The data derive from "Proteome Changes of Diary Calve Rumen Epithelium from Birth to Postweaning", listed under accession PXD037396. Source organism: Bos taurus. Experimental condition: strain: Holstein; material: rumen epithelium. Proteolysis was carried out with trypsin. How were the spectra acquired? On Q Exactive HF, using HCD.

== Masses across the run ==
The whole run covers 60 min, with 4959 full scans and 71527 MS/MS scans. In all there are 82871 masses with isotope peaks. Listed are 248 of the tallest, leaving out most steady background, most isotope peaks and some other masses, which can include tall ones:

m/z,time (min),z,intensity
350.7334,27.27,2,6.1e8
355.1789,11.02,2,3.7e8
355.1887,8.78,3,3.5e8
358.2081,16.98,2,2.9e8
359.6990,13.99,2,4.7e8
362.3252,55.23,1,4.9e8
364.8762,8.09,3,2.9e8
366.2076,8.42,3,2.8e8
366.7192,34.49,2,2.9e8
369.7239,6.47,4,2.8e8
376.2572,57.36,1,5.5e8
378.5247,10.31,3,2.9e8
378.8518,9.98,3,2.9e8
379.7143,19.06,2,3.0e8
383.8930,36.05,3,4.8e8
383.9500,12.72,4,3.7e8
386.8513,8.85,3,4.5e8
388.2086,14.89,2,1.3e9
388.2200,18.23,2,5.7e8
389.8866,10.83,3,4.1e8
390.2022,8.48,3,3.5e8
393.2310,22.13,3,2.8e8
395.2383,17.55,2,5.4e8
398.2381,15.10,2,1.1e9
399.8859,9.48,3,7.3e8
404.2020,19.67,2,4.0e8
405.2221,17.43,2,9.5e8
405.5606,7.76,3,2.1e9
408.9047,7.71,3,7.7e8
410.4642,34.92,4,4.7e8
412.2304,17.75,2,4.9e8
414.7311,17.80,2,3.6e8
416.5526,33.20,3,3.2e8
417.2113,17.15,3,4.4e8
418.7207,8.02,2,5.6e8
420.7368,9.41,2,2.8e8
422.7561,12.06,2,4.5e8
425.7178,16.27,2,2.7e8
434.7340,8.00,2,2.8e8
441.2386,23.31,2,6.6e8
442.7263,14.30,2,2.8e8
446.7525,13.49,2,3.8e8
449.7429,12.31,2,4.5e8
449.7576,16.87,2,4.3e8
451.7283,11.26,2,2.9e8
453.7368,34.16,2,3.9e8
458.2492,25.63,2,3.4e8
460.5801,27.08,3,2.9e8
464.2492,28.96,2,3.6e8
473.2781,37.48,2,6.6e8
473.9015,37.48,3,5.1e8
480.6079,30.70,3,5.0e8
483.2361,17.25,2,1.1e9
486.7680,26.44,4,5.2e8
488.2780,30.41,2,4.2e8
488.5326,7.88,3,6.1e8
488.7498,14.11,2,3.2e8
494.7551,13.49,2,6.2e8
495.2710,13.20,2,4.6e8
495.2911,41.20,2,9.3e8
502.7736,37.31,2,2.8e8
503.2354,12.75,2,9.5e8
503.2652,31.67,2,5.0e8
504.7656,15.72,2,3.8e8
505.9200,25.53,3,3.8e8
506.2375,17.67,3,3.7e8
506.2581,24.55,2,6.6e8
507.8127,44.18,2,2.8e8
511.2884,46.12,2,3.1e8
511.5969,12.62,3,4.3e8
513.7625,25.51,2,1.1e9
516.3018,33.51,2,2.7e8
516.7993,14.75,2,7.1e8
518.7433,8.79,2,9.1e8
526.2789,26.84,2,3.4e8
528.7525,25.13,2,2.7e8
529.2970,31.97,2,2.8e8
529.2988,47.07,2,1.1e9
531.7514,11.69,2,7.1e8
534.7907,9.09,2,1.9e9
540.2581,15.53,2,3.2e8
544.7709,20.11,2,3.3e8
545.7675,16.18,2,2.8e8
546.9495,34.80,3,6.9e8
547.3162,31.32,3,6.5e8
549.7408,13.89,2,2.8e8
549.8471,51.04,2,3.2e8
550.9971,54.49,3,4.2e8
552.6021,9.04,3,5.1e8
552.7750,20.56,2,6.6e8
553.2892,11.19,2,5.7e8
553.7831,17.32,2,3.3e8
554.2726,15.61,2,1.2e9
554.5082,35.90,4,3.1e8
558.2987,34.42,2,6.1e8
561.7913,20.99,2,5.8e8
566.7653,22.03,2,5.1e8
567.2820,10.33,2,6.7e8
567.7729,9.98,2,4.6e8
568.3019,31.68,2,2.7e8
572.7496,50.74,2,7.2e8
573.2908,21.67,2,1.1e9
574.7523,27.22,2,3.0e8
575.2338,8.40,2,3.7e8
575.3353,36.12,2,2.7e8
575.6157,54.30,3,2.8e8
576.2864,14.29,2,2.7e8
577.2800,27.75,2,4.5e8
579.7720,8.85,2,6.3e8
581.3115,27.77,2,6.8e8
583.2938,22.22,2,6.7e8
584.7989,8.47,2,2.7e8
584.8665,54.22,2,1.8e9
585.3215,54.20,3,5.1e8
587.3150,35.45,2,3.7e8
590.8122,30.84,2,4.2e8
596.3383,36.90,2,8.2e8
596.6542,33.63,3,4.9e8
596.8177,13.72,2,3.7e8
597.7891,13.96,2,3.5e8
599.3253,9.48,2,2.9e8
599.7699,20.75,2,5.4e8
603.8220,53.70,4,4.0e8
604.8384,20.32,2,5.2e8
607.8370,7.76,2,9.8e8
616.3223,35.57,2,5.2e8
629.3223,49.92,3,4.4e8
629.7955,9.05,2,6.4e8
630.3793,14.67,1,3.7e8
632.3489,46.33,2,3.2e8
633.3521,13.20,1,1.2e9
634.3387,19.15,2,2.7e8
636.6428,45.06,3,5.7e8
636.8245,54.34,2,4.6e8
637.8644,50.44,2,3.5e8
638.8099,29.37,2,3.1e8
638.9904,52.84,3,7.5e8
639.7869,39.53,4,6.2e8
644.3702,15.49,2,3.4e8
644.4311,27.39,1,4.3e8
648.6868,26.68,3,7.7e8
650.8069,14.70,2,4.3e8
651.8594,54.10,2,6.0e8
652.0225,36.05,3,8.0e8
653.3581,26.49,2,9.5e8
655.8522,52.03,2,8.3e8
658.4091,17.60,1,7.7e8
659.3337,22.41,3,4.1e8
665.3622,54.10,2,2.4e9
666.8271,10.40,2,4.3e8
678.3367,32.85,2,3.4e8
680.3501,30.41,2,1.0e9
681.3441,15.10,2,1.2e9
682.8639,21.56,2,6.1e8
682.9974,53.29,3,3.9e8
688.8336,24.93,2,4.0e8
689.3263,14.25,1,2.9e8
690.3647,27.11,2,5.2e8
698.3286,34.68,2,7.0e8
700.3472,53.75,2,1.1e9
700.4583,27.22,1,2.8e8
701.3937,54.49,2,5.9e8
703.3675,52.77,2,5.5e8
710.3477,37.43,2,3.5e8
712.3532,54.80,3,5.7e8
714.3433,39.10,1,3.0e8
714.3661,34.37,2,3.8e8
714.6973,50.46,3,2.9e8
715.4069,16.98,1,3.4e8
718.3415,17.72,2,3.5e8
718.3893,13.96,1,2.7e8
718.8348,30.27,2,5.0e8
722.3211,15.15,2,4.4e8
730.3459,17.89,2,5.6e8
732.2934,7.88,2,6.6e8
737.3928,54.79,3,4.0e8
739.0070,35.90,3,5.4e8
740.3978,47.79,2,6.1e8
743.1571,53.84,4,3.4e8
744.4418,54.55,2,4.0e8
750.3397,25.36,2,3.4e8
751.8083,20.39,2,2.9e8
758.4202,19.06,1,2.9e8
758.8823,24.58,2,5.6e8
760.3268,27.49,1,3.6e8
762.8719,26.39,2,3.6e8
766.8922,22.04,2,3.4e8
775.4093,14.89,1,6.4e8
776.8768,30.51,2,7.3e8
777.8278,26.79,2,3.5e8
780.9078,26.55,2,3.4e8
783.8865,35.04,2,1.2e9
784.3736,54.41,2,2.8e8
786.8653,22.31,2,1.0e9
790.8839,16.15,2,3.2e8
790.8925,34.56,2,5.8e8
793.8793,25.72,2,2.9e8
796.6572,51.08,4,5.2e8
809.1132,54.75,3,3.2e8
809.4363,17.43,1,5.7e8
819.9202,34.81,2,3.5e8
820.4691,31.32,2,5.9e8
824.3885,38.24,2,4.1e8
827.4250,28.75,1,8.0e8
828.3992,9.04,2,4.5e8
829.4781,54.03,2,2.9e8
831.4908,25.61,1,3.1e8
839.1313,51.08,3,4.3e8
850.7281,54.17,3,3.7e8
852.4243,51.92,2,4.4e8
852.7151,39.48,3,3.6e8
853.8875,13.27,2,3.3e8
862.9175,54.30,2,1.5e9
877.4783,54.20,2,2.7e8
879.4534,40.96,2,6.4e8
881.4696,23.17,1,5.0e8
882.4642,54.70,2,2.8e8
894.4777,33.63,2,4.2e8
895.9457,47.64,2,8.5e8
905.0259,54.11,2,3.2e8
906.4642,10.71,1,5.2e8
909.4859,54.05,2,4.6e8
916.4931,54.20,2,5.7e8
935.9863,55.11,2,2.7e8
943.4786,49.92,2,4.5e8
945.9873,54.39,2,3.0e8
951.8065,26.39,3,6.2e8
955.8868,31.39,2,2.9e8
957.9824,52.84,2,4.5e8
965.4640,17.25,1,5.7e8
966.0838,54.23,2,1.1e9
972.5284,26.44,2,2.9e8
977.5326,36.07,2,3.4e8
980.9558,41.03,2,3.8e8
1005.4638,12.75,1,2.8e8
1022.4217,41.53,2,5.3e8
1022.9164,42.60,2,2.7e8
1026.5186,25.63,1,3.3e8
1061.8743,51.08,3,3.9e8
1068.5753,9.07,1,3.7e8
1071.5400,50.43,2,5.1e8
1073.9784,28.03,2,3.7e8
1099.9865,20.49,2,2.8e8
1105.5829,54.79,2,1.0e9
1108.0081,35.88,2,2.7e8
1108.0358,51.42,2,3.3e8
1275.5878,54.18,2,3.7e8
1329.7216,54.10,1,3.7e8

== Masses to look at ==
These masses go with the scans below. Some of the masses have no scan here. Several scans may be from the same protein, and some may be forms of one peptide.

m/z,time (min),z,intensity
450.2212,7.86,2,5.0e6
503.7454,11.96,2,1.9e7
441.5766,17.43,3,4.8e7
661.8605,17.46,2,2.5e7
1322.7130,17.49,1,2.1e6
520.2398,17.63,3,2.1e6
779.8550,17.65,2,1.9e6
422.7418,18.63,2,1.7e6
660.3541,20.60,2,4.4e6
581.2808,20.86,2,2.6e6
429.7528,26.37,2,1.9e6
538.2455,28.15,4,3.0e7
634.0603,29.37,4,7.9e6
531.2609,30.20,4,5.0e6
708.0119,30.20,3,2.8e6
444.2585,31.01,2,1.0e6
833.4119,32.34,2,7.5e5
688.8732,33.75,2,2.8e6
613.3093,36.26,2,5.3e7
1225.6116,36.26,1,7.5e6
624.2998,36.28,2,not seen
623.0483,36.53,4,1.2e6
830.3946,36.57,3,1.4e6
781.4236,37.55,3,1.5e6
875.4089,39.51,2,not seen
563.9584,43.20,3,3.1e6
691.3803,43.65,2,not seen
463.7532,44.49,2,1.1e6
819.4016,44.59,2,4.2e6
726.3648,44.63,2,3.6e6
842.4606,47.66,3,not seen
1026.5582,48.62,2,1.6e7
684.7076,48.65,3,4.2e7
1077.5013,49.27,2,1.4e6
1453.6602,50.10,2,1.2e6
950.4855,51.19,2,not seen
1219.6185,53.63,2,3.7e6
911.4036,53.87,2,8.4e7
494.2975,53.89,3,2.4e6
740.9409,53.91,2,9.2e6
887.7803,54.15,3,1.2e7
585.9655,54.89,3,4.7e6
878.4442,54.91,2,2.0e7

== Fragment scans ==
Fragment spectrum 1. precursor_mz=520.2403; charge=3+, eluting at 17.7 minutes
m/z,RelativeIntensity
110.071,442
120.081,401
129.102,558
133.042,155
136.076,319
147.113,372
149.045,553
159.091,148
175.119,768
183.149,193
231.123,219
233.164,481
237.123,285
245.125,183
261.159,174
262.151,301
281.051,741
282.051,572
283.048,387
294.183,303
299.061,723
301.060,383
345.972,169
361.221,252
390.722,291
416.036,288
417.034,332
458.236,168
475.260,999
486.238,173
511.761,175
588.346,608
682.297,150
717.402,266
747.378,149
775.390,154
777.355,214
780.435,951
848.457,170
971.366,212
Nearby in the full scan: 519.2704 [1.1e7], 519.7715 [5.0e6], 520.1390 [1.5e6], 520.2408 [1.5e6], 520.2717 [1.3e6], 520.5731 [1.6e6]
Fragment annotation: 175.119 [y1]; 262.151 [y2]; 361.221 [y3]; 475.260 [y4]; 588.346 [y5]; 717.402 [y6]; 682.297 [b5]; 971.366 [b7]; 245.125 [y2-NH3]; 458.236 [y4-NH3]; 110.071 [immonium H]; 133.042 [immonium C(cam)]; 159.091 [immonium W]
Putative peptide: KHWDDC[+57.0215]ELNVSR
Probability correct: 0.99
Also possible: none

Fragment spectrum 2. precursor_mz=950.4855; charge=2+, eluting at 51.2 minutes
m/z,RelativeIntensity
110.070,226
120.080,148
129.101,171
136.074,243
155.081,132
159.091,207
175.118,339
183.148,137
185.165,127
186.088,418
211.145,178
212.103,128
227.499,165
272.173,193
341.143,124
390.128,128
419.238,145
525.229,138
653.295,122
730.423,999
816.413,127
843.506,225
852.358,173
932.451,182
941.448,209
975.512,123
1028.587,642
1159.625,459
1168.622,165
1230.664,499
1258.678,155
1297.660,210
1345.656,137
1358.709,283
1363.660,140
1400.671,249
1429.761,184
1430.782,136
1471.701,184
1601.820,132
Fragment annotation: 175.118 [y1]; 272.173 [y2]; 419.238 [y3]; 730.423 [y6]; 843.506 [y7]; 1028.587 [y9]; 1159.625 [y10]; 1230.664 [y11]; 1358.709 [y12]; 1429.761 [y13]; 1601.820 [y15]; 186.088 [b2]; 525.229 [b6-NH3]; 1363.660 [b14-NH3]; 183.148 [internal-IP-CO]; 211.145 [internal-IP]; 120.080 [immonium F]
Putative peptide: ANIGDAQAMGQIPITFPR
Probability correct: 0.99
Also possible: none

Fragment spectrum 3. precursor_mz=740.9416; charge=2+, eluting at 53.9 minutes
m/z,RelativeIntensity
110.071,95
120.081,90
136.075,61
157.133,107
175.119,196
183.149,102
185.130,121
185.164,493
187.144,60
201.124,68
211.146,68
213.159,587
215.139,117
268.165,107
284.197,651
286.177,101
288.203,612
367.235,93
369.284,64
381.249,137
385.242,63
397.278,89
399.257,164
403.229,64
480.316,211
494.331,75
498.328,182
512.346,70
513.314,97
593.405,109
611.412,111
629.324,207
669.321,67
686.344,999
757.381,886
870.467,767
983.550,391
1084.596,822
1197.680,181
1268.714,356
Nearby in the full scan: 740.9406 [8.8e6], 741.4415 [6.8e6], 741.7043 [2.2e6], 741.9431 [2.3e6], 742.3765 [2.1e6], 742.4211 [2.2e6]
Fragment annotation: 175.119 [y1]; 288.203 [y2]; 403.229 [y3]; 629.324 [y5]; 686.344 [y6]; 757.381 [y7]; 870.467 [y8]; 983.550 [y9]; 1084.596 [y10]; 1197.680 [y11]; 1268.714 [y12]; 213.159 [b2]; 284.197 [b3]; 397.278 [b4]; 498.328 [b5]; 611.412 [b6]; 669.321 [y6-NH3]; 480.316 [b5-H2O]; 593.405 [b6-H2O]; 185.164 [a2]; 369.284 [a4]; 187.144 [internal-IT-CO]; 215.139 [internal-IT]; 268.165 [internal-AIT-H2O]; 286.177 [internal-AIT]; 399.257 [internal-IAIT]
Putative peptide: VIAITLLAGPEDLR
Probability correct: 0.99
Also possible: none

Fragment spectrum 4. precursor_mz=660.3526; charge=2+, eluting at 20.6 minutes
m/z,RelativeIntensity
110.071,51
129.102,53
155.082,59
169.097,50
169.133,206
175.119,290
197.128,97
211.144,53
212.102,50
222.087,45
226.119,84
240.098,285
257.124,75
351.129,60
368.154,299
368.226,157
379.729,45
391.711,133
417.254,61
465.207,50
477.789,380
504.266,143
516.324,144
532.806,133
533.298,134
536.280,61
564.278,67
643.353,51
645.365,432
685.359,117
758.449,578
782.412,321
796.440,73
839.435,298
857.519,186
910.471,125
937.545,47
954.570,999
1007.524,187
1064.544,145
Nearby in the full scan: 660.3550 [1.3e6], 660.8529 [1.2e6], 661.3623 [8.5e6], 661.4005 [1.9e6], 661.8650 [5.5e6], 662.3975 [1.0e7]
Fragment annotation: 175.119 [y1]; 685.359 [y7]; 782.412 [y8]; 391.711 [y8++]; 839.435 [y9]; 910.471 [y10]; 1007.524 [y11]; 504.266 [y11++]; 1064.544 [y12]; 226.119 [internal-GPA]
Putative peptide: AALGPAGPP[+15.9949]GGP[+15.9949]GLR
Probability correct: 0.70
Also possible: none

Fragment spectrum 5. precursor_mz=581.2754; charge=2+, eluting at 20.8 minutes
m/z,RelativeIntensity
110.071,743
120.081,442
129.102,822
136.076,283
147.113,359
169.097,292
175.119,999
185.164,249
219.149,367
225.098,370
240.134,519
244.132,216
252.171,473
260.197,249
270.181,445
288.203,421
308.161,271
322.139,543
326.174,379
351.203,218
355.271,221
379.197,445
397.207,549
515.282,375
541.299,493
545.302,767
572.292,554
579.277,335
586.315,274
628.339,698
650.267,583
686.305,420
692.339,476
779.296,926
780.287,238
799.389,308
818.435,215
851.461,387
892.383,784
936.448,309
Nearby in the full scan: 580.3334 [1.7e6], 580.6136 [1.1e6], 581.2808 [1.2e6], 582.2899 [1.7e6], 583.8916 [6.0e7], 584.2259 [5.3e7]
Fragment annotation: 175.119 [y1]; 686.305 [y5]; 799.389 [y6]; 936.448 [y7]; 225.098 [b2]; 110.071 [immonium H]; 120.081 [immonium F]
Putative peptide: HSHIFGFC[+57.0215]R at M+1
Probability correct: 0.98
Also possible: none

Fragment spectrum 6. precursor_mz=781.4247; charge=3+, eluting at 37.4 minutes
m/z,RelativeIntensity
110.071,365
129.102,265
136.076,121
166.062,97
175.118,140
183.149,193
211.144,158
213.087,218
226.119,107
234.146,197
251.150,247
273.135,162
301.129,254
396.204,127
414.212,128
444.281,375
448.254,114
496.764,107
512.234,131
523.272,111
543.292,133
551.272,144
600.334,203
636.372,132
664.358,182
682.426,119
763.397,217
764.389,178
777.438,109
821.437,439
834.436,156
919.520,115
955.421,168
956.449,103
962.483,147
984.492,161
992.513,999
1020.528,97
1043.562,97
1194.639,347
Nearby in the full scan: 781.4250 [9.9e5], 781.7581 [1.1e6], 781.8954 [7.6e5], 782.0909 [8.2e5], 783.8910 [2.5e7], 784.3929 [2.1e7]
Fragment annotation: 234.146 [y2]; 512.234 [y4]; 821.437 [y7]; 984.492 [y8]; 1194.639 [y10]; 301.129 [b2]; 414.212 [b3]; 551.272 [b4]; 664.358 [b5]; 777.438 [b6]; 1020.528 [b8]; 129.102 [y1-H2O]; 396.204 [b3-H2O]; 273.135 [a2]; 110.071 [immonium H]; 136.076 [immonium Y]
Putative peptide: HYLHIIENKPLYPVIYDSK
Probability correct: 0.99
Also possible: none

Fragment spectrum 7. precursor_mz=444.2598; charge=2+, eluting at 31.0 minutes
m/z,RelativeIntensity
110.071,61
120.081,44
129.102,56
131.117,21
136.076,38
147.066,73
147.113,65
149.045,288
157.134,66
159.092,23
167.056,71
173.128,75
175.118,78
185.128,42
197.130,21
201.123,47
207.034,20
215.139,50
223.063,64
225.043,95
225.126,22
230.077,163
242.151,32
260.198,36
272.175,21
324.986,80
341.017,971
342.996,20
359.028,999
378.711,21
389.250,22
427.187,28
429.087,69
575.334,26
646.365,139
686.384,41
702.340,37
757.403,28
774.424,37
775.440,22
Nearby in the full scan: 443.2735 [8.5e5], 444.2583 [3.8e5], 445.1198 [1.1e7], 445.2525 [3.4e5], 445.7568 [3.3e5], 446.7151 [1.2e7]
Fragment annotation: 175.118 [y1]; 389.250 [y3]; 575.334 [y4]; 646.365 [y5]; 774.424 [y6]; 242.151 [b2]; 757.403 [y6-NH3]; 378.711 [y6-H2O++]; 159.092 [immonium W]
Putative peptide: LQAWLTR
Probability correct: 0.90
Also possible: none

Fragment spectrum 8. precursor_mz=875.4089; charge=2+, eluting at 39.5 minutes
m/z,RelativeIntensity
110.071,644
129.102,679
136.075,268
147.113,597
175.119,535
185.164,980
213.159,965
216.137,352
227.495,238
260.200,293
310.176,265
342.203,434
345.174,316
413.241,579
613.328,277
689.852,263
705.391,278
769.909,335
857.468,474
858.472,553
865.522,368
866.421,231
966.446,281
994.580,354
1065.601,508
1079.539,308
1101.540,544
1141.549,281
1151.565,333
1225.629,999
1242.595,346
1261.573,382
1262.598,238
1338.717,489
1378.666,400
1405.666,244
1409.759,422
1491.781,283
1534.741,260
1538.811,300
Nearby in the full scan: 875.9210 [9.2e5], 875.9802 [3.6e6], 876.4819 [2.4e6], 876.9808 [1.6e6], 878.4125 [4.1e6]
Fragment annotation: 147.113 [y1]; 310.176 [y2]; 1141.549 [y9]; 1242.595 [y10]; 1405.666 [y11]; 216.137 [b2]; 345.174 [b3]; 129.102 [y1-H2O]; 866.421 [precursor-H2O++]; 136.075 [immonium Y]
Putative peptide: SKEYTAC[+57.0215]ELMNIYK
Probability correct: 0.90
Also possible: none

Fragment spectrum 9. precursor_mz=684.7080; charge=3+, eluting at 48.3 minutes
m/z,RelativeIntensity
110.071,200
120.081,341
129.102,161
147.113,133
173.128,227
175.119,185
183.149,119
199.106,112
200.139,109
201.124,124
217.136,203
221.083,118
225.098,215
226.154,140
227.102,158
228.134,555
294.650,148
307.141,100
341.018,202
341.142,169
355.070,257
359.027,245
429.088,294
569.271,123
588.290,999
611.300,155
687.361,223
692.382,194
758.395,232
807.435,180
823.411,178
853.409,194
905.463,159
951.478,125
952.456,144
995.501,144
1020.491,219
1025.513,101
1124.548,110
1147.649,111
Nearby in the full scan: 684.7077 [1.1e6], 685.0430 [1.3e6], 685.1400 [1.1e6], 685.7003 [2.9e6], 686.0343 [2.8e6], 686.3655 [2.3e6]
Fragment annotation: 175.119 [y1]; 588.290 [y5]; 294.650 [y5++]; 687.361 [y6]; 758.395 [y7]; 905.463 [y8]; 1020.491 [y9]; 228.134 [b2]; 1147.649 [b10]; 200.139 [a2]; 226.154 [internal-PK]; 120.081 [immonium F]
Putative peptide: LNLPKPQQIDFAVPANMR
Probability correct: 0.90
Also possible: none

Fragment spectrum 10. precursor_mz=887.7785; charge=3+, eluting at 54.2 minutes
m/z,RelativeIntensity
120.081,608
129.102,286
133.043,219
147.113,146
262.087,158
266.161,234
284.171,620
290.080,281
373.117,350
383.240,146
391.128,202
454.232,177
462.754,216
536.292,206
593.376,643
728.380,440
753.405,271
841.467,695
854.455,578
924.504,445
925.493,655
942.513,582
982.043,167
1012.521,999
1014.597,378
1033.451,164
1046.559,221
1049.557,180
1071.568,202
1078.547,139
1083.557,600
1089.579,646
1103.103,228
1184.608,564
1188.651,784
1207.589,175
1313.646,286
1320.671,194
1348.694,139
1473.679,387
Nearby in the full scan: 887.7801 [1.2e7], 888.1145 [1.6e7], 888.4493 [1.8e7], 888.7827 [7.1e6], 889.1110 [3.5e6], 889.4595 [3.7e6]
Fragment annotation: 147.113 [y1]; 284.171 [y2]; 383.240 [y3]; 593.376 [y5]; 753.405 [y6]; 854.455 [y7]; 925.493 [y8]; 1012.521 [y9]; 1083.557 [y10]; 1184.608 [y11]; 1313.646 [y12]; 1473.679 [y13]; 728.380 [b6]; 841.467 [b7]; 942.513 [b8]; 1089.579 [b9]; 1188.651 [b10]; 1348.694 [b11]; 129.102 [y1-H2O]; 266.161 [y2-H2O]; 924.504 [b8-H2O]; 462.754 [b8-H2O++]; 1071.568 [b9-H2O]; 536.292 [b9-H2O++]; 262.087 [internal-TC[+57.0215]]; 290.080 [internal-C[+57.0215]E]; 373.117 [internal-C[+57.0215]ET-H2O]; 391.128 [internal-C[+57.0215]ET]; 120.081 [immonium F]; 133.043 [immonium C(cam)]
Putative peptide: KIEDELITFVC[+57.0215]ETASATC[+57.0215]PLVHK
Probability correct: 0.99
Also possible: none

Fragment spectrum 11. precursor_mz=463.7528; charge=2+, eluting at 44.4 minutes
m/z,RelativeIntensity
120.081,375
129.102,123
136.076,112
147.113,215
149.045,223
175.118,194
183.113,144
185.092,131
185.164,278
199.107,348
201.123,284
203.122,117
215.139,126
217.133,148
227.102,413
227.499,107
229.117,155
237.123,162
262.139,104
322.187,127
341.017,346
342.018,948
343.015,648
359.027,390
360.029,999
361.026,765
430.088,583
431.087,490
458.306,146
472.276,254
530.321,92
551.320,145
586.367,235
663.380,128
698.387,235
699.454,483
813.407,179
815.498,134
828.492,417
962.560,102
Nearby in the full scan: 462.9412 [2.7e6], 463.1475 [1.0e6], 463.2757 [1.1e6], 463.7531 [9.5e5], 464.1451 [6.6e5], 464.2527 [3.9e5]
Fragment annotation: 147.113 [y1]; 551.320 [y5]; 698.387 [y6]; 813.407 [y7]; 229.117 [b2]; 129.102 [y1-H2O]; 201.123 [a2]; 120.081 [immonium F]
Putative peptide: LDFGFTVK
Probability correct: 0.90
Also possible: none

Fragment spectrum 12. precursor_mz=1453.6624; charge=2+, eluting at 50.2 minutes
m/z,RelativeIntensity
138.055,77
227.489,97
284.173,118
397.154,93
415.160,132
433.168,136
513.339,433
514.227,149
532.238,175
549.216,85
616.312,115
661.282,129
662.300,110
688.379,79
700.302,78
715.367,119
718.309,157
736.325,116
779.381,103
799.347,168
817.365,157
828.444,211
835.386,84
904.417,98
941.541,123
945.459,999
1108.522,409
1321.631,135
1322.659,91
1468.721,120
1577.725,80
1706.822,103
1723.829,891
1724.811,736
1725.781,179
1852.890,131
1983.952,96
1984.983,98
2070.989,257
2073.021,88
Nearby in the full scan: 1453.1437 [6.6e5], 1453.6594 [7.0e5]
Fragment annotation: 284.173 [y2]; 688.379 [y5]; 945.459 [y7]; 1108.522 [y8]; 1321.631 [y10]; 1468.721 [y11]; 1723.829 [y14]; 1852.890 [y15]; 736.325 [b7]; 835.386 [b8]; 1706.822 [y14-NH3]; 433.168 [b4-H2O]; 532.238 [b5-H2O]; 661.282 [b6-H2O]; 718.309 [b7-H2O]; 817.365 [b8-H2O]; 904.417 [b9-H2O]; 549.216 [internal-PC[+57.0215]YQ]; 616.312 [internal-PGTFNV]; 662.300 [internal-PC[+57.0215]YQL]
Putative peptide: EFSSVEGVSMEPGTFNVYPC[+57.0215]YQLHK at M+1
Probability correct: 0.90
Also possible: none

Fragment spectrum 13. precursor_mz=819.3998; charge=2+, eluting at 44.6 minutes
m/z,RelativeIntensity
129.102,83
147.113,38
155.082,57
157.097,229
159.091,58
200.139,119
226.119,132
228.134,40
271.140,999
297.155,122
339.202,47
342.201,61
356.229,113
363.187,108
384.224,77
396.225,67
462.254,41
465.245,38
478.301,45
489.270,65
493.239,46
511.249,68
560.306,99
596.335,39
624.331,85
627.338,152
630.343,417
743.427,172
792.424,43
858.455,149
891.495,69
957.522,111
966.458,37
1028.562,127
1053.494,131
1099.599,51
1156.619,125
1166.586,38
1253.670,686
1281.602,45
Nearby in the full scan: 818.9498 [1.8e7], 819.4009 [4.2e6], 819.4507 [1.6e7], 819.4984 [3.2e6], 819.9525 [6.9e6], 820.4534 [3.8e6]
Fragment annotation: 966.458 [y8]; 1053.494 [y9]; 1166.586 [y10]; 1281.602 [y11]; 159.091 [immonium W]
Putative peptide: VAWDISDSSVQQFR
Probability correct: 0.90
Also possible: none

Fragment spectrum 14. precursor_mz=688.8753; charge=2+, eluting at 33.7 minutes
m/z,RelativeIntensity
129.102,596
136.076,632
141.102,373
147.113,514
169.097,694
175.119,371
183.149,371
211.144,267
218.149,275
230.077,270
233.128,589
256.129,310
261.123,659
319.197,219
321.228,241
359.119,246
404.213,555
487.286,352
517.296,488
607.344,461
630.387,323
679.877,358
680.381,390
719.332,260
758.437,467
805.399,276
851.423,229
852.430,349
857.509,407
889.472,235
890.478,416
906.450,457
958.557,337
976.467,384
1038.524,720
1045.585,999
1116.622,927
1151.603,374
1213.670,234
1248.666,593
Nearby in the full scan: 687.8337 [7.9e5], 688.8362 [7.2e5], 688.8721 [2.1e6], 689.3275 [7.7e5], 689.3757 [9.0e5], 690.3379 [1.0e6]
Fragment annotation: 147.113 [y1]; 404.213 [y4]; 517.296 [y5]; 630.387 [y6]; 758.437 [y7]; 857.509 [y8]; 958.557 [y9]; 1045.585 [y10]; 1116.622 [y11]; 1213.670 [y12]; 607.344 [y12++]; 261.123 [b2]; 129.102 [y1-H2O]; 233.128 [a2]; 679.877 [precursor-H2O++]; 141.102 [internal-PA-CO]; 169.097 [internal-PA]; 256.129 [internal-PAS]; 136.076 [immonium Y]; 680.381 [precursor-H2O++ isotope]
Putative peptide: YPASTVQILGAEK
Probability correct: 0.99
Also possible: none

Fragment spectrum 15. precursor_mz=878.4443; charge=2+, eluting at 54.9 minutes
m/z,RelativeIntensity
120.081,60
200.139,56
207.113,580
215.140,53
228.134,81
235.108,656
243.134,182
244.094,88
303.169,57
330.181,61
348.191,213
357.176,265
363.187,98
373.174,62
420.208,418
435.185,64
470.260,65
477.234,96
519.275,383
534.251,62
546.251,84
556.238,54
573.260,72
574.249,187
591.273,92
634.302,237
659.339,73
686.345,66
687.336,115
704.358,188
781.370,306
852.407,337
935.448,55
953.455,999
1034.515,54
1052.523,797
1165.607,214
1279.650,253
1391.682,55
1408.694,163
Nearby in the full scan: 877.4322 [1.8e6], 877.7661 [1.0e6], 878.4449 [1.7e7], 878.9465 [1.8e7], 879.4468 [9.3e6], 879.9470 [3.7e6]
Fragment annotation: 363.187 [y3]; 420.208 [y4]; 519.275 [y5]; 634.302 [y6]; 781.370 [y7]; 852.407 [y8]; 953.455 [y9]; 1052.523 [y10]; 1165.607 [y11]; 1279.650 [y12]; 1408.694 [y13]; 235.108 [b2]; 348.191 [b3]; 477.234 [b4]; 591.273 [b5]; 704.358 [b6]; 935.448 [y9-H2O]; 1034.515 [y10-H2O]; 330.181 [b3-H2O]; 573.260 [b5-H2O]; 574.249 [b5-NH3]; 686.345 [b6-H2O]; 687.336 [b6-NH3]; 207.113 [a2]; 200.139 [internal-NL-CO]; 215.140 [internal-LE-CO]; 228.134 [internal-NL]; 243.134 [internal-LE]; 244.094 [internal-EN]; 357.176 [internal-LEN]; 373.174 [internal-VGSE]; 435.185 [internal-TAFD]; 470.260 [internal-LENL]; 120.081 [immonium F]
Putative peptide: SFLENLVTAFDVGSEK
Probability correct: 0.99
Also possible: none

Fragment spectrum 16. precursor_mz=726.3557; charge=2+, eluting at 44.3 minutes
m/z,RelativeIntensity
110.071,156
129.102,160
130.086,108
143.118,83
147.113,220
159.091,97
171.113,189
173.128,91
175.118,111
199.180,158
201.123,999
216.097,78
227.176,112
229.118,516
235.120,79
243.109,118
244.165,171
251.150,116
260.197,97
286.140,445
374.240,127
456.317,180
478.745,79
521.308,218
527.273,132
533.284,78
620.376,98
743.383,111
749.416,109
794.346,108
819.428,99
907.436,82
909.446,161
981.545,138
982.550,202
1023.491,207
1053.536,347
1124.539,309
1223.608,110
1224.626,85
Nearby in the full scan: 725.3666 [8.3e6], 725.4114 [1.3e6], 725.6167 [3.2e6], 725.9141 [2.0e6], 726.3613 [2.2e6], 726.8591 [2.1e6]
Fragment annotation: 147.113 [y1]; 260.197 [y2]; 374.240 [y3]; 521.308 [y4]; 620.376 [y5]; 749.416 [y6]; 909.446 [y7]; 1023.491 [y8]; 1124.539 [y9]; 1223.608 [y10]; 229.118 [b2]; 129.102 [y1-H2O]; 130.086 [y1-NH3]; 201.123 [a2]; 216.097 [internal-TN]
Putative peptide: DIVTNC[+57.0215]EVFNLK
Probability correct: 0.90
Also possible: none

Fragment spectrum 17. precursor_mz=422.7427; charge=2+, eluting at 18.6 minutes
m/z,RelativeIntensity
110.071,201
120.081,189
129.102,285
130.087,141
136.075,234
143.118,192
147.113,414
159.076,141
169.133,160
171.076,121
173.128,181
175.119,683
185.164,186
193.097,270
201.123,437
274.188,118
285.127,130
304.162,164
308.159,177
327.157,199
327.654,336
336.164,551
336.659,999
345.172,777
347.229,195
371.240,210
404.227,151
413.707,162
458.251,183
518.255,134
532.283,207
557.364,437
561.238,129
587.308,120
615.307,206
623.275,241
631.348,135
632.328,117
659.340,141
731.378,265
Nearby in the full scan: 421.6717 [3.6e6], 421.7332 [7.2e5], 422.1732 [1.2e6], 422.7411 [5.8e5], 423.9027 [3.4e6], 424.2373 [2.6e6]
Fragment annotation: 147.113 [y1]; 347.229 [y3]; 557.364 [y5]; 159.076 [b2]; 129.102 [y1-H2O]; 130.087 [y1-NH3]
Putative peptide: ASEPISLK
Probability correct: 0.90
Also possible: none

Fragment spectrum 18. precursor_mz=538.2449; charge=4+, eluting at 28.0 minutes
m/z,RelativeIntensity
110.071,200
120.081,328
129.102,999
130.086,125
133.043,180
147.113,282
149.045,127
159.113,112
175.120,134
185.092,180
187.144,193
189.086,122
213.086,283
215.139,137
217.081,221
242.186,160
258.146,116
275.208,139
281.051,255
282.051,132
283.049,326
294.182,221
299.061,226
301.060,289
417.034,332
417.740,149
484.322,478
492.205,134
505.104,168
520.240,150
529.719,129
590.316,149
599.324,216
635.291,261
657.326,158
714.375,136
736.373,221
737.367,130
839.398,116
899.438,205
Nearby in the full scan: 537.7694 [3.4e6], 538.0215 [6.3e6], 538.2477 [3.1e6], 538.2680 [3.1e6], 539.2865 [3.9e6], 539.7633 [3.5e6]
Fragment annotation: 147.113 [y1]; 736.373 [y6]; 899.438 [y7]; 657.326 [y11++]; 217.081 [b2]; 492.205 [b4]; 129.102 [y1-H2O]; 130.086 [y1-NH3]; 258.146 [y2-H2O]; 189.086 [a2]; 110.071 [immonium H]; 120.081 [immonium F]; 133.043 [immonium C(cam)]
Putative peptide: TDFQQGC[+57.0215]AETLYHSVHEK
Probability correct: 0.90
Also possible: none

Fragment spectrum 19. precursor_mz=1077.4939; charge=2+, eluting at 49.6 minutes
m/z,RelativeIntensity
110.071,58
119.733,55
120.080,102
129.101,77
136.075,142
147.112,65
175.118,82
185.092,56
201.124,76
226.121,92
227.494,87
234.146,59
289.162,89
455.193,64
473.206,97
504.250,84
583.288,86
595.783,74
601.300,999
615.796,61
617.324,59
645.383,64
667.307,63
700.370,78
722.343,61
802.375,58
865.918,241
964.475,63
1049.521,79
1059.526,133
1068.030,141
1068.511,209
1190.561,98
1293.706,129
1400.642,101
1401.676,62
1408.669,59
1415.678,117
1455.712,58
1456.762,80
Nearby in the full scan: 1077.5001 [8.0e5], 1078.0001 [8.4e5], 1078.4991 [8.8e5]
Fragment annotation: 147.112 [y1]; 504.250 [y4]; 601.300 [y5]; 700.370 [y6]; 964.475 [y8]; 1400.642 [y12]; 129.101 [y1-H2O]; 583.288 [y5-H2O]; 455.193 [internal-PPME]; 136.075 [immonium Y]
Putative peptide: AAGYDLYSAYDYTVPPMEK
Probability correct: 0.90
Also possible: none

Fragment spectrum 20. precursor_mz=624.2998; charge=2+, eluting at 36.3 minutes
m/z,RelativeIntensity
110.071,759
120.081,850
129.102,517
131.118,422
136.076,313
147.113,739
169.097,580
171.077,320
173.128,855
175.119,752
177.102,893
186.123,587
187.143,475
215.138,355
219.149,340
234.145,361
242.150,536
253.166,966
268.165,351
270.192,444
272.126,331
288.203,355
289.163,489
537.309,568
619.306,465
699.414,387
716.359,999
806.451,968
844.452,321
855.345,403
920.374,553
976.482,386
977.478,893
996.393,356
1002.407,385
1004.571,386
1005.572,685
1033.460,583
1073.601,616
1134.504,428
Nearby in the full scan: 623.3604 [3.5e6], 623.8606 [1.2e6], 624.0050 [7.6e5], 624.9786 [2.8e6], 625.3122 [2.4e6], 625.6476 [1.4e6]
Fragment annotation: 147.113 [y1]; 920.374 [y7]; 1033.460 [y8]; 1134.504 [y9]; 215.138 [b2]; 855.345 [b7]; 1002.407 [b8]; 129.102 [y1-H2O]; 187.143 [a2]; 120.081 [immonium F]
Putative peptide: LTLSC[+57.0215]EEFVK, carrying a sodium ion in place of a proton (+21.982 Da) at an undetermined site
Probability correct: 0.90
Also possible: none

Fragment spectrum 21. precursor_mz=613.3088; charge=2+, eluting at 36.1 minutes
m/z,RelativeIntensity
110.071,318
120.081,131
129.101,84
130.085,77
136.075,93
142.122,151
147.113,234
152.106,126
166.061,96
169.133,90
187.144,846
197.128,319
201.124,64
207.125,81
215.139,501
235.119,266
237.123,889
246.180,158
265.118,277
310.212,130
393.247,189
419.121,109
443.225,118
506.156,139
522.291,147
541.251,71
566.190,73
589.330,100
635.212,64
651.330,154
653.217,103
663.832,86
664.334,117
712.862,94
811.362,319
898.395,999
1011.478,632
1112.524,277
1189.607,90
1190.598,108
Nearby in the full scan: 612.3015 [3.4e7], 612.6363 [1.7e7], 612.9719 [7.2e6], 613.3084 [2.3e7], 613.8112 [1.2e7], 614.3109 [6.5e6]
Against scan 20, the neutral mass is about 21.98 Da lighter. Recurring here: that scan's b2 and y1. Shifted by that mass: that scan's y7 to 898.395, y8 to 1011.478, y9 to 1112.524.
Fragment annotation: 147.113 [y1]; 246.180 [y2]; 393.247 [y3]; 522.291 [y4]; 651.330 [y5]; 811.362 [y6]; 898.395 [y7]; 1011.478 [y8]; 1112.524 [y9]; 215.139 [b2]; 129.101 [y1-H2O]; 130.085 [y1-NH3]; 197.128 [b2-H2O]; 310.212 [b3-H2O]; 187.144 [a2]; 201.124 [internal-LS]; 419.121 [internal-C[+57.0215]EE]; 506.156 [internal-SC[+57.0215]EE]; 566.190 [internal-C[+57.0215]EEF]; 120.081 [immonium F]
Putative peptide: LTLSC[+57.0215]EEFVK
Probability correct: 0.99
Also possible: none

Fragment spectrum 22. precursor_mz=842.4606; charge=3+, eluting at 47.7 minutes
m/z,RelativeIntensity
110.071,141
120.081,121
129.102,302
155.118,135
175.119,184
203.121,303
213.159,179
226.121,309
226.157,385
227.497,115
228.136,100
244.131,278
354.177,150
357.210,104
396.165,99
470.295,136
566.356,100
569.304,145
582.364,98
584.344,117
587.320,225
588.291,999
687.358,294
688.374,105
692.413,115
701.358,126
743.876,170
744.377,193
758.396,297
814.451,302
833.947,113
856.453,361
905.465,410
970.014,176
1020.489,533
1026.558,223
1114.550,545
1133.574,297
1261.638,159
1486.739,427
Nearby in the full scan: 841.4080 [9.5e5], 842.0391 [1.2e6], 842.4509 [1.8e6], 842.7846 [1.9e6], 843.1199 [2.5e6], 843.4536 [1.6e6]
Against scan 9, the neutral mass is about 473.26 Da heavier. Recurring here: that scan's y1, y5, y6, y7, y8 and y9.
Fragment annotation: 175.119 [y1]; 588.291 [y5]; 687.358 [y6]; 758.396 [y7]; 905.465 [y8]; 1020.489 [y9]; 1133.574 [y10]; 1261.638 [y11]; 1486.739 [y13]; 743.876 [y13++]; 856.453 [y15++]; 970.014 [y17++]; 1026.558 [y18++]; 587.320 [b5]; 701.358 [b6]; 814.451 [b7]; 569.304 [b5-H2O]; 688.374 [b12-NH3++]; 203.121 [a2]; 226.157 [internal-PK]; 228.136 [internal-LN]; 244.131 [internal-DK]; 354.177 [internal-PQQ]; 357.210 [internal-DKL]; 692.413 [internal-PKPQQI]; 120.081 [immonium F]; 744.377 [y13++ isotope]
Putative peptide: VMDKLNLPKPQQIDFAVPANMR
Probability correct: 0.90
Also possible: none

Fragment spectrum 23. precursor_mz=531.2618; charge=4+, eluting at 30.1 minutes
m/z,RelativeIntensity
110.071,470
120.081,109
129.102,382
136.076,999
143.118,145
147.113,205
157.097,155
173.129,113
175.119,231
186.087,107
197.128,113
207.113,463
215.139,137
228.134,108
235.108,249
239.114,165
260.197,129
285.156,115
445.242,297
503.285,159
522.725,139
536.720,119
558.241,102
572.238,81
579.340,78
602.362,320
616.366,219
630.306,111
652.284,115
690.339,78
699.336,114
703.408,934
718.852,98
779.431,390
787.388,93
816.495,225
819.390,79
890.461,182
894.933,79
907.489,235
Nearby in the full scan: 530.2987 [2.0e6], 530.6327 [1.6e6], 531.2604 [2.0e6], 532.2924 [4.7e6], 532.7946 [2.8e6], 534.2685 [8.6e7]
Fragment annotation: 175.119 [y1]; 602.362 [y6]; 703.408 [y7]; 816.495 [y8]; 718.852 [y13++]; 787.388 [y14++]; 894.933 [y16++]; 235.108 [b2]; 207.113 [a2]; 197.128 [internal-IT-H2O]; 215.139 [internal-IT]; 239.114 [internal-TH]; 285.156 [internal-AVN]; 110.071 [immonium H]; 136.076 [immonium Y]
Putative peptide: YAVNTHC[+57.0215]HADHITGSGLLR
Probability correct: 0.90
Also possible: none

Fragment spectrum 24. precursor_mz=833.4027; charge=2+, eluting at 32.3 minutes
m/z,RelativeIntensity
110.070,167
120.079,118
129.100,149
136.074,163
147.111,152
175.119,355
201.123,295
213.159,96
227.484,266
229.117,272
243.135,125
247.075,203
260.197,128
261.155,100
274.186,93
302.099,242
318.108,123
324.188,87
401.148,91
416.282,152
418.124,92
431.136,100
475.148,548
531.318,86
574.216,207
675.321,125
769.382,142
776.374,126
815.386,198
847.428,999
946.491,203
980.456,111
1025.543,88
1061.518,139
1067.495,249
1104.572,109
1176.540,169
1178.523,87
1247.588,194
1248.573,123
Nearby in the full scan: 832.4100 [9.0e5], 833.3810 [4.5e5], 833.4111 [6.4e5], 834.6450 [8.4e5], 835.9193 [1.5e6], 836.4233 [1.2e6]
Fragment annotation: 147.111 [y1]; 261.155 [y2]; 675.321 [y6]; 776.374 [y7]; 980.456 [y9]; 1067.495 [y10]; 229.117 [b2]; 129.100 [y1-H2O]; 1178.523 [y11-NH3]; 324.188 [b3-H2O]; 201.123 [a2]; 302.099 [internal-ADD]; 120.079 [immonium F]
Putative peptide: EVLEQSGFTADDINK
Probability correct: 0.99
Also possible: none

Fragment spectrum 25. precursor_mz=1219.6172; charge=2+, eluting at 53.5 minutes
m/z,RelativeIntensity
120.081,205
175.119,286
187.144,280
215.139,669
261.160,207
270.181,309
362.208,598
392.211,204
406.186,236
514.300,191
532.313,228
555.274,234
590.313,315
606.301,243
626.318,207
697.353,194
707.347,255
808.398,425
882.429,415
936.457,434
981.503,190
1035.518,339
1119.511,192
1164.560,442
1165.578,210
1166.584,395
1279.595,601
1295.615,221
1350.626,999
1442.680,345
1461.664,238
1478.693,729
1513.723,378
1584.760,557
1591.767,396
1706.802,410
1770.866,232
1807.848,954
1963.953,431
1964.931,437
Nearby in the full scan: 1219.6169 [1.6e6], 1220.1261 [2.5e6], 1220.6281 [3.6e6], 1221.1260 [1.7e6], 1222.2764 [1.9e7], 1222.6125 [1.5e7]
Fragment annotation: 175.119 [y1]; 406.186 [y3]; 606.301 [y5]; 707.347 [y6]; 808.398 [y7]; 936.457 [y8]; 1035.518 [y9]; 1164.560 [y10]; 1279.595 [y11]; 1350.626 [y12]; 1478.693 [y13]; 1591.767 [y14]; 1706.802 [y15]; 1807.848 [y16]; 1963.953 [y18]; 215.139 [b2]; 362.208 [b3]; 532.313 [b5]; 1461.664 [y13-NH3]; 514.300 [b5-H2O]; 187.144 [a2]; 261.160 [internal-LF]; 270.181 [internal-LGV]; 120.081 [immonium F]
Putative peptide: TLFLGVTDLQADEVQTTSLC[+57.0215]AR
Probability correct: 0.99
Also possible: none

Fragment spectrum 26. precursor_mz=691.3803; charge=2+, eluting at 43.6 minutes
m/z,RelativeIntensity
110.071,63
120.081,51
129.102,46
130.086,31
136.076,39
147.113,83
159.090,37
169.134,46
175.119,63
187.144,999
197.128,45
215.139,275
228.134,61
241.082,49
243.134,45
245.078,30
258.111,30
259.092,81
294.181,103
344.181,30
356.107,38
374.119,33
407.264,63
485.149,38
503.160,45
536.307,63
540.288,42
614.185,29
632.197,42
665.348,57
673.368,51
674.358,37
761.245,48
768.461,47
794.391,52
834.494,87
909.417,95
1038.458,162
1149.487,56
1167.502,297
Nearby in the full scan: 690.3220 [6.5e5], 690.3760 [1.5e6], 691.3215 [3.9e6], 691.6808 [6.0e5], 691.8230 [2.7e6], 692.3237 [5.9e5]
Fragment annotation: 175.119 [y1]; 768.461 [y6]; 110.071 [immonium H]
Putative peptide: SALNEVHLVLMR
Probability correct: 0.60
Also possible: EATIKMAVMIFK (confidence 0.20)
Looks chimeric with: TLEEDEEELFK (2+), giving 147.113 [y1]; 215.139 [b2]; 294.181 [y2]; 344.181 [b3]; 407.264 [y3]; 536.307 [y4]; 665.348 [y5]; 794.391 [y6]; 909.417 [y7]; 1038.458 [y8]; 1167.502 [y9]

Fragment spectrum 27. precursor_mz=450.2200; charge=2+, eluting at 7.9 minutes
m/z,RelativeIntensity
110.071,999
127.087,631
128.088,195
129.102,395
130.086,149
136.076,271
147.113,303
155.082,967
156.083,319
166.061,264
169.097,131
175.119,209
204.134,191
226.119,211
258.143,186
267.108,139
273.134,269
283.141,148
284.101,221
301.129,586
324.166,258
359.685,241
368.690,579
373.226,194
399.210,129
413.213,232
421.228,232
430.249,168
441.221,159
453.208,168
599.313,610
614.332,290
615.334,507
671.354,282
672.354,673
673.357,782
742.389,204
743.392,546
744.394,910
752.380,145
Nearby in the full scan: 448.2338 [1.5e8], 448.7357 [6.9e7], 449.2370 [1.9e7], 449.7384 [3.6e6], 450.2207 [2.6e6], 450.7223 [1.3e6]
Fragment annotation: 147.113 [y1]; 413.213 [y3]; 599.313 [y5]; 368.690 [y6++]; 301.129 [b2]; 129.102 [y1-H2O]; 130.086 [y1-NH3]; 258.143 [y2-H2O]; 359.685 [y6-H2O++]; 273.134 [a2]; 324.166 [internal-HSV]; 453.208 [internal-SVHE]; 110.071 [immonium H]; 136.076 [immonium Y]
Putative peptide: YHSVHEK
Probability correct: 0.95
Also possible: none

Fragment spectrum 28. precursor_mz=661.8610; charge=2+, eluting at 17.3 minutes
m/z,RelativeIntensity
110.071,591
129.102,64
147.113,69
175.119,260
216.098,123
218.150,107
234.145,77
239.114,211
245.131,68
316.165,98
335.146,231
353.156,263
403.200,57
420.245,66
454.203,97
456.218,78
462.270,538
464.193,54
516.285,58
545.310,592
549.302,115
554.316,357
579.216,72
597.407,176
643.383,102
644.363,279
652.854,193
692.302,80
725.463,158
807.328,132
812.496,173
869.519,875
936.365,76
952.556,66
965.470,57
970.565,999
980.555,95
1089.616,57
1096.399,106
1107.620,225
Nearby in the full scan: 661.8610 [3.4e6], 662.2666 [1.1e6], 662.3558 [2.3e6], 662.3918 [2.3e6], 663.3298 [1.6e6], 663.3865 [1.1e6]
Fragment annotation: 175.119 [y1]; 597.407 [y5]; 725.463 [y7]; 812.496 [y8]; 869.519 [y9]; 970.565 [y10]; 1107.620 [y11]; 554.316 [y11++]; 216.098 [b2]; 353.156 [b3]; 454.203 [b4]; 952.556 [y10-H2O]; 1089.616 [y11-H2O]; 545.310 [y11-H2O++]; 335.146 [b3-H2O]; 652.854 [precursor-H2O++]; 239.114 [internal-HT]; 110.071 [immonium H]
Putative peptide: SQHTGSGAPVLLR
Probability correct: 0.99
Also possible: none

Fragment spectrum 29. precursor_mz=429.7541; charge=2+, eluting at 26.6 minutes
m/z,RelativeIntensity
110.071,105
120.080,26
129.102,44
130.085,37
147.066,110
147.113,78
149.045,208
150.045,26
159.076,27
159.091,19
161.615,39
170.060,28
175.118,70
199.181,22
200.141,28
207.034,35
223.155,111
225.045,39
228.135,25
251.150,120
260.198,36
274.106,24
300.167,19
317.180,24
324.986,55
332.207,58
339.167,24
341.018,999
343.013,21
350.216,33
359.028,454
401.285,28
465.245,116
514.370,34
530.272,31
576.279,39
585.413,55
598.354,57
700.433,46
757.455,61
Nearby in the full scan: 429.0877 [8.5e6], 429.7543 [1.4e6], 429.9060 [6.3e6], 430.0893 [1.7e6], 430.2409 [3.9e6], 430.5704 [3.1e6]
Fragment annotation: 175.118 [y1]; 401.285 [y3]; 514.370 [y4]; 585.413 [y5]; 700.433 [y6]; 757.455 [y7]; 159.076 [b2]; 274.106 [b3]
Putative peptide: TGDALLIR
Probability correct: 0.90
Also possible: none

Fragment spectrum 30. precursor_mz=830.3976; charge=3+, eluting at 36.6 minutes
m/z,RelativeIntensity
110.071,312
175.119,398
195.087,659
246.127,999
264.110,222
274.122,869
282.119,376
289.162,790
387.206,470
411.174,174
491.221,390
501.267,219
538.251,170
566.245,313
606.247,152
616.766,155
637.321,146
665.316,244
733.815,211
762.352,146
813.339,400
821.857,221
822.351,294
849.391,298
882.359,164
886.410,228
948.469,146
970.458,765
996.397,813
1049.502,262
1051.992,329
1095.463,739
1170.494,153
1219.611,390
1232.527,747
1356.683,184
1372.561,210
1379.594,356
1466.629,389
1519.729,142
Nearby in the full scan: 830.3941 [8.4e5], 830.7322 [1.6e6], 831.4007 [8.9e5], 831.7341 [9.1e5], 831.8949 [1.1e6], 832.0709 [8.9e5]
Fragment annotation: 175.119 [y1]; 762.352 [y6]; 849.391 [y7]; 948.469 [y8]; 1049.502 [y9]; 1219.611 [y11]; 1356.683 [y12]; 1519.729 [y13]; 886.410 [y15++]; 1051.992 [y18++]; 274.122 [b2]; 387.206 [b3]; 970.458 [b8]; 246.127 [a2]; 195.087 [internal-HG]; 110.071 [immonium H]
Putative peptide: C[+57.0215]LIYPAHDYHGLTVSTVEEER
Probability correct: 0.99
Also possible: none

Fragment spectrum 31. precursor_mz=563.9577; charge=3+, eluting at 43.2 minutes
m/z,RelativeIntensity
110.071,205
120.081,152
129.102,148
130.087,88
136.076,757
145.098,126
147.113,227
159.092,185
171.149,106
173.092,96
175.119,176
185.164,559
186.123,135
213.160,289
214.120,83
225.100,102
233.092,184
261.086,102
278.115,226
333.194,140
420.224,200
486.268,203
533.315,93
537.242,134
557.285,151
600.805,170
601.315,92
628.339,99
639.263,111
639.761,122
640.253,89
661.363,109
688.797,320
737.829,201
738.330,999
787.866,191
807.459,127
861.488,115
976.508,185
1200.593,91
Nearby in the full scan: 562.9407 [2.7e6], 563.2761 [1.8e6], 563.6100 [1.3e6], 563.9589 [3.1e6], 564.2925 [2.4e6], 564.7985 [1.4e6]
Fragment annotation: 147.113 [y1]; 333.194 [y2]; 420.224 [y3]; 533.315 [y4]; 661.363 [y5]; 861.488 [y7]; 976.508 [y8]; 557.285 [y9++]; 1200.593 [y10]; 600.805 [y10++]; 278.115 [b2]; 129.102 [y1-H2O]; 130.087 [y1-NH3]; 261.086 [b2-NH3]; 110.071 [immonium H]; 136.076 [immonium Y]; 159.092 [immonium W]
Putative peptide: YNVLSHDSIQISWK
Probability correct: 0.99
Also possible: none

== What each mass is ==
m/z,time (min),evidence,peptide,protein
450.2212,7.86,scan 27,YHSVHEK,ETHE1
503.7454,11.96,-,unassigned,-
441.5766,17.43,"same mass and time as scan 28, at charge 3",SQHTGSGAPVLLR,ETHE1
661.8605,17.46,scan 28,SQHTGSGAPVLLR,ETHE1
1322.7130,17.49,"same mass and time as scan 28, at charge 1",SQHTGSGAPVLLR,ETHE1
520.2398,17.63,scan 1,KHWDDC[+57.0215]ELNVSR,BTHRG
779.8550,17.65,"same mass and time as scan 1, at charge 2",KHWDDC[+57.0215]ELNVSR,BTHRG
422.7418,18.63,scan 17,ASEPISLK,LMO7
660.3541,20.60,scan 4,AALGPAGPP[+15.9949]GGP[+15.9949]GLR (uncertain),"COL14A1, if the peptide is right"
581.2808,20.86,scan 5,HSHIFGFC[+57.0215]R at M+1,BTHRG
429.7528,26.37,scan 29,TGDALLIR,ETHE1
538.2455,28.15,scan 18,TDFQQGC[+57.0215]AETLYHSVHEK,ETHE1
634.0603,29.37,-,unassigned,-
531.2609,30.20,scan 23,YAVNTHC[+57.0215]HADHITGSGLLR,ETHE1
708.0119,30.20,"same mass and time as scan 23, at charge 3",YAVNTHC[+57.0215]HADHITGSGLLR,ETHE1
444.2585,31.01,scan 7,LQAWLTR,UBR4
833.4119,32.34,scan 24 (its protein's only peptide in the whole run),EVLEQSGFTADDINK,HSPA14 (rests on one peptide)
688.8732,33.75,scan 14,YPASTVQILGAEK,NOP56
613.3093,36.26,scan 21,LTLSC[+57.0215]EEFVK,ETHE1
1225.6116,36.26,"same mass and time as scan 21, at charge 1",LTLSC[+57.0215]EEFVK,ETHE1
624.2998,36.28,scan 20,"LTLSC[+57.0215]EEFVK and a sodium ion in place of a proton (+21.982 Da), position not fixed by the fragments",ETHE1
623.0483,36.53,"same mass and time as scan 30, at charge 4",C[+57.0215]LIYPAHDYHGLTVSTVEEER,ETHE1
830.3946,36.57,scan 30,C[+57.0215]LIYPAHDYHGLTVSTVEEER,ETHE1
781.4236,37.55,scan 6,HYLHIIENKPLYPVIYDSK,FARSB
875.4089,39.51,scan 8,SKEYTAC[+57.0215]ELMNIYK,FARSB
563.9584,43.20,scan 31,YNVLSHDSIQISWK,COL14A1
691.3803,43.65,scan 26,SALNEVHLVLMR (uncertain),"UBR4, if the peptide is right"
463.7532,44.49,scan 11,LDFGFTVK,LMO7
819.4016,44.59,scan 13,VAWDISDSSVQQFR,COL14A1
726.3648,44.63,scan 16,DIVTNC[+57.0215]EVFNLK,BTHRG
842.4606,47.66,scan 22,VMDKLNLPKPQQIDFAVPANMR,ETHE1
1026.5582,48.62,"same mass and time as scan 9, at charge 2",LNLPKPQQIDFAVPANMR,ETHE1
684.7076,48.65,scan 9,LNLPKPQQIDFAVPANMR,ETHE1
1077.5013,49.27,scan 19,AAGYDLYSAYDYTVPPMEK,DUT
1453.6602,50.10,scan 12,EFSSVEGVSMEPGTFNVYPC[+57.0215]YQLHK at M+1,COL14A1
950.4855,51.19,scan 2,ANIGDAQAMGQIPITFPR,GPT
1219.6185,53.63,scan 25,TLFLGVTDLQADEVQTTSLC[+57.0215]AR,COL14A1
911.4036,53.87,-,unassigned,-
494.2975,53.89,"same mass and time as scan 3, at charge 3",VIAITLLAGPEDLR,BTHRG
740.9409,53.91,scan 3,VIAITLLAGPEDLR,BTHRG
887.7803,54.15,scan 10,KIEDELITFVC[+57.0215]ETASATC[+57.0215]PLVHK,COL14A1
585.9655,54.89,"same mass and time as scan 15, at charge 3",SFLENLVTAFDVGSEK,COL14A1
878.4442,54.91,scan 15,SFLENLVTAFDVGSEK,COL14A1

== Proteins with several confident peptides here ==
- Scans 1, 3, 5 and 16: 4 peptides of Histidine-rich glycoprotein (BTHRG, Q9BGU1). These scans cover residues 87-98, 110-123, 214-222 and 239-250 of its 546 residues.
- Scans 6 and 8: 2 peptides of Phenylalanine--tRNA ligase beta subunit (FARSB, A0AAF6DLW2). These scans cover residues 200-213 and 220-238 of its 600 residues.
- Scans 9, 18, 20, 21, 22, 23, 27, 28, 29 and 30: 9 peptides of Persulfide dioxygenase ETHE1, mitochondrial (ETHE1, Q3T094). These scans cover residues 14-26, 74-92, 152-159, 164-181, 189-209 and 215-246 of its 254 residues.
- Scans 10, 12, 13, 15, 25 and 31: 6 peptides of Collagen alpha-1(XIV) chain (COL14A1, E1BA17). These scans cover residues 45-58, 187-202, 762-775, 926-947, 1209-1231 and 1251-1275 of its 1789 residues. Scan 4 may belong here too.
- Scans 11 and 17: 2 peptides of LIM domain 7 (LMO7, A0A3Q1M7E1). These scans cover residues 1142-1149 and 1300-1307 of its 1781 residues.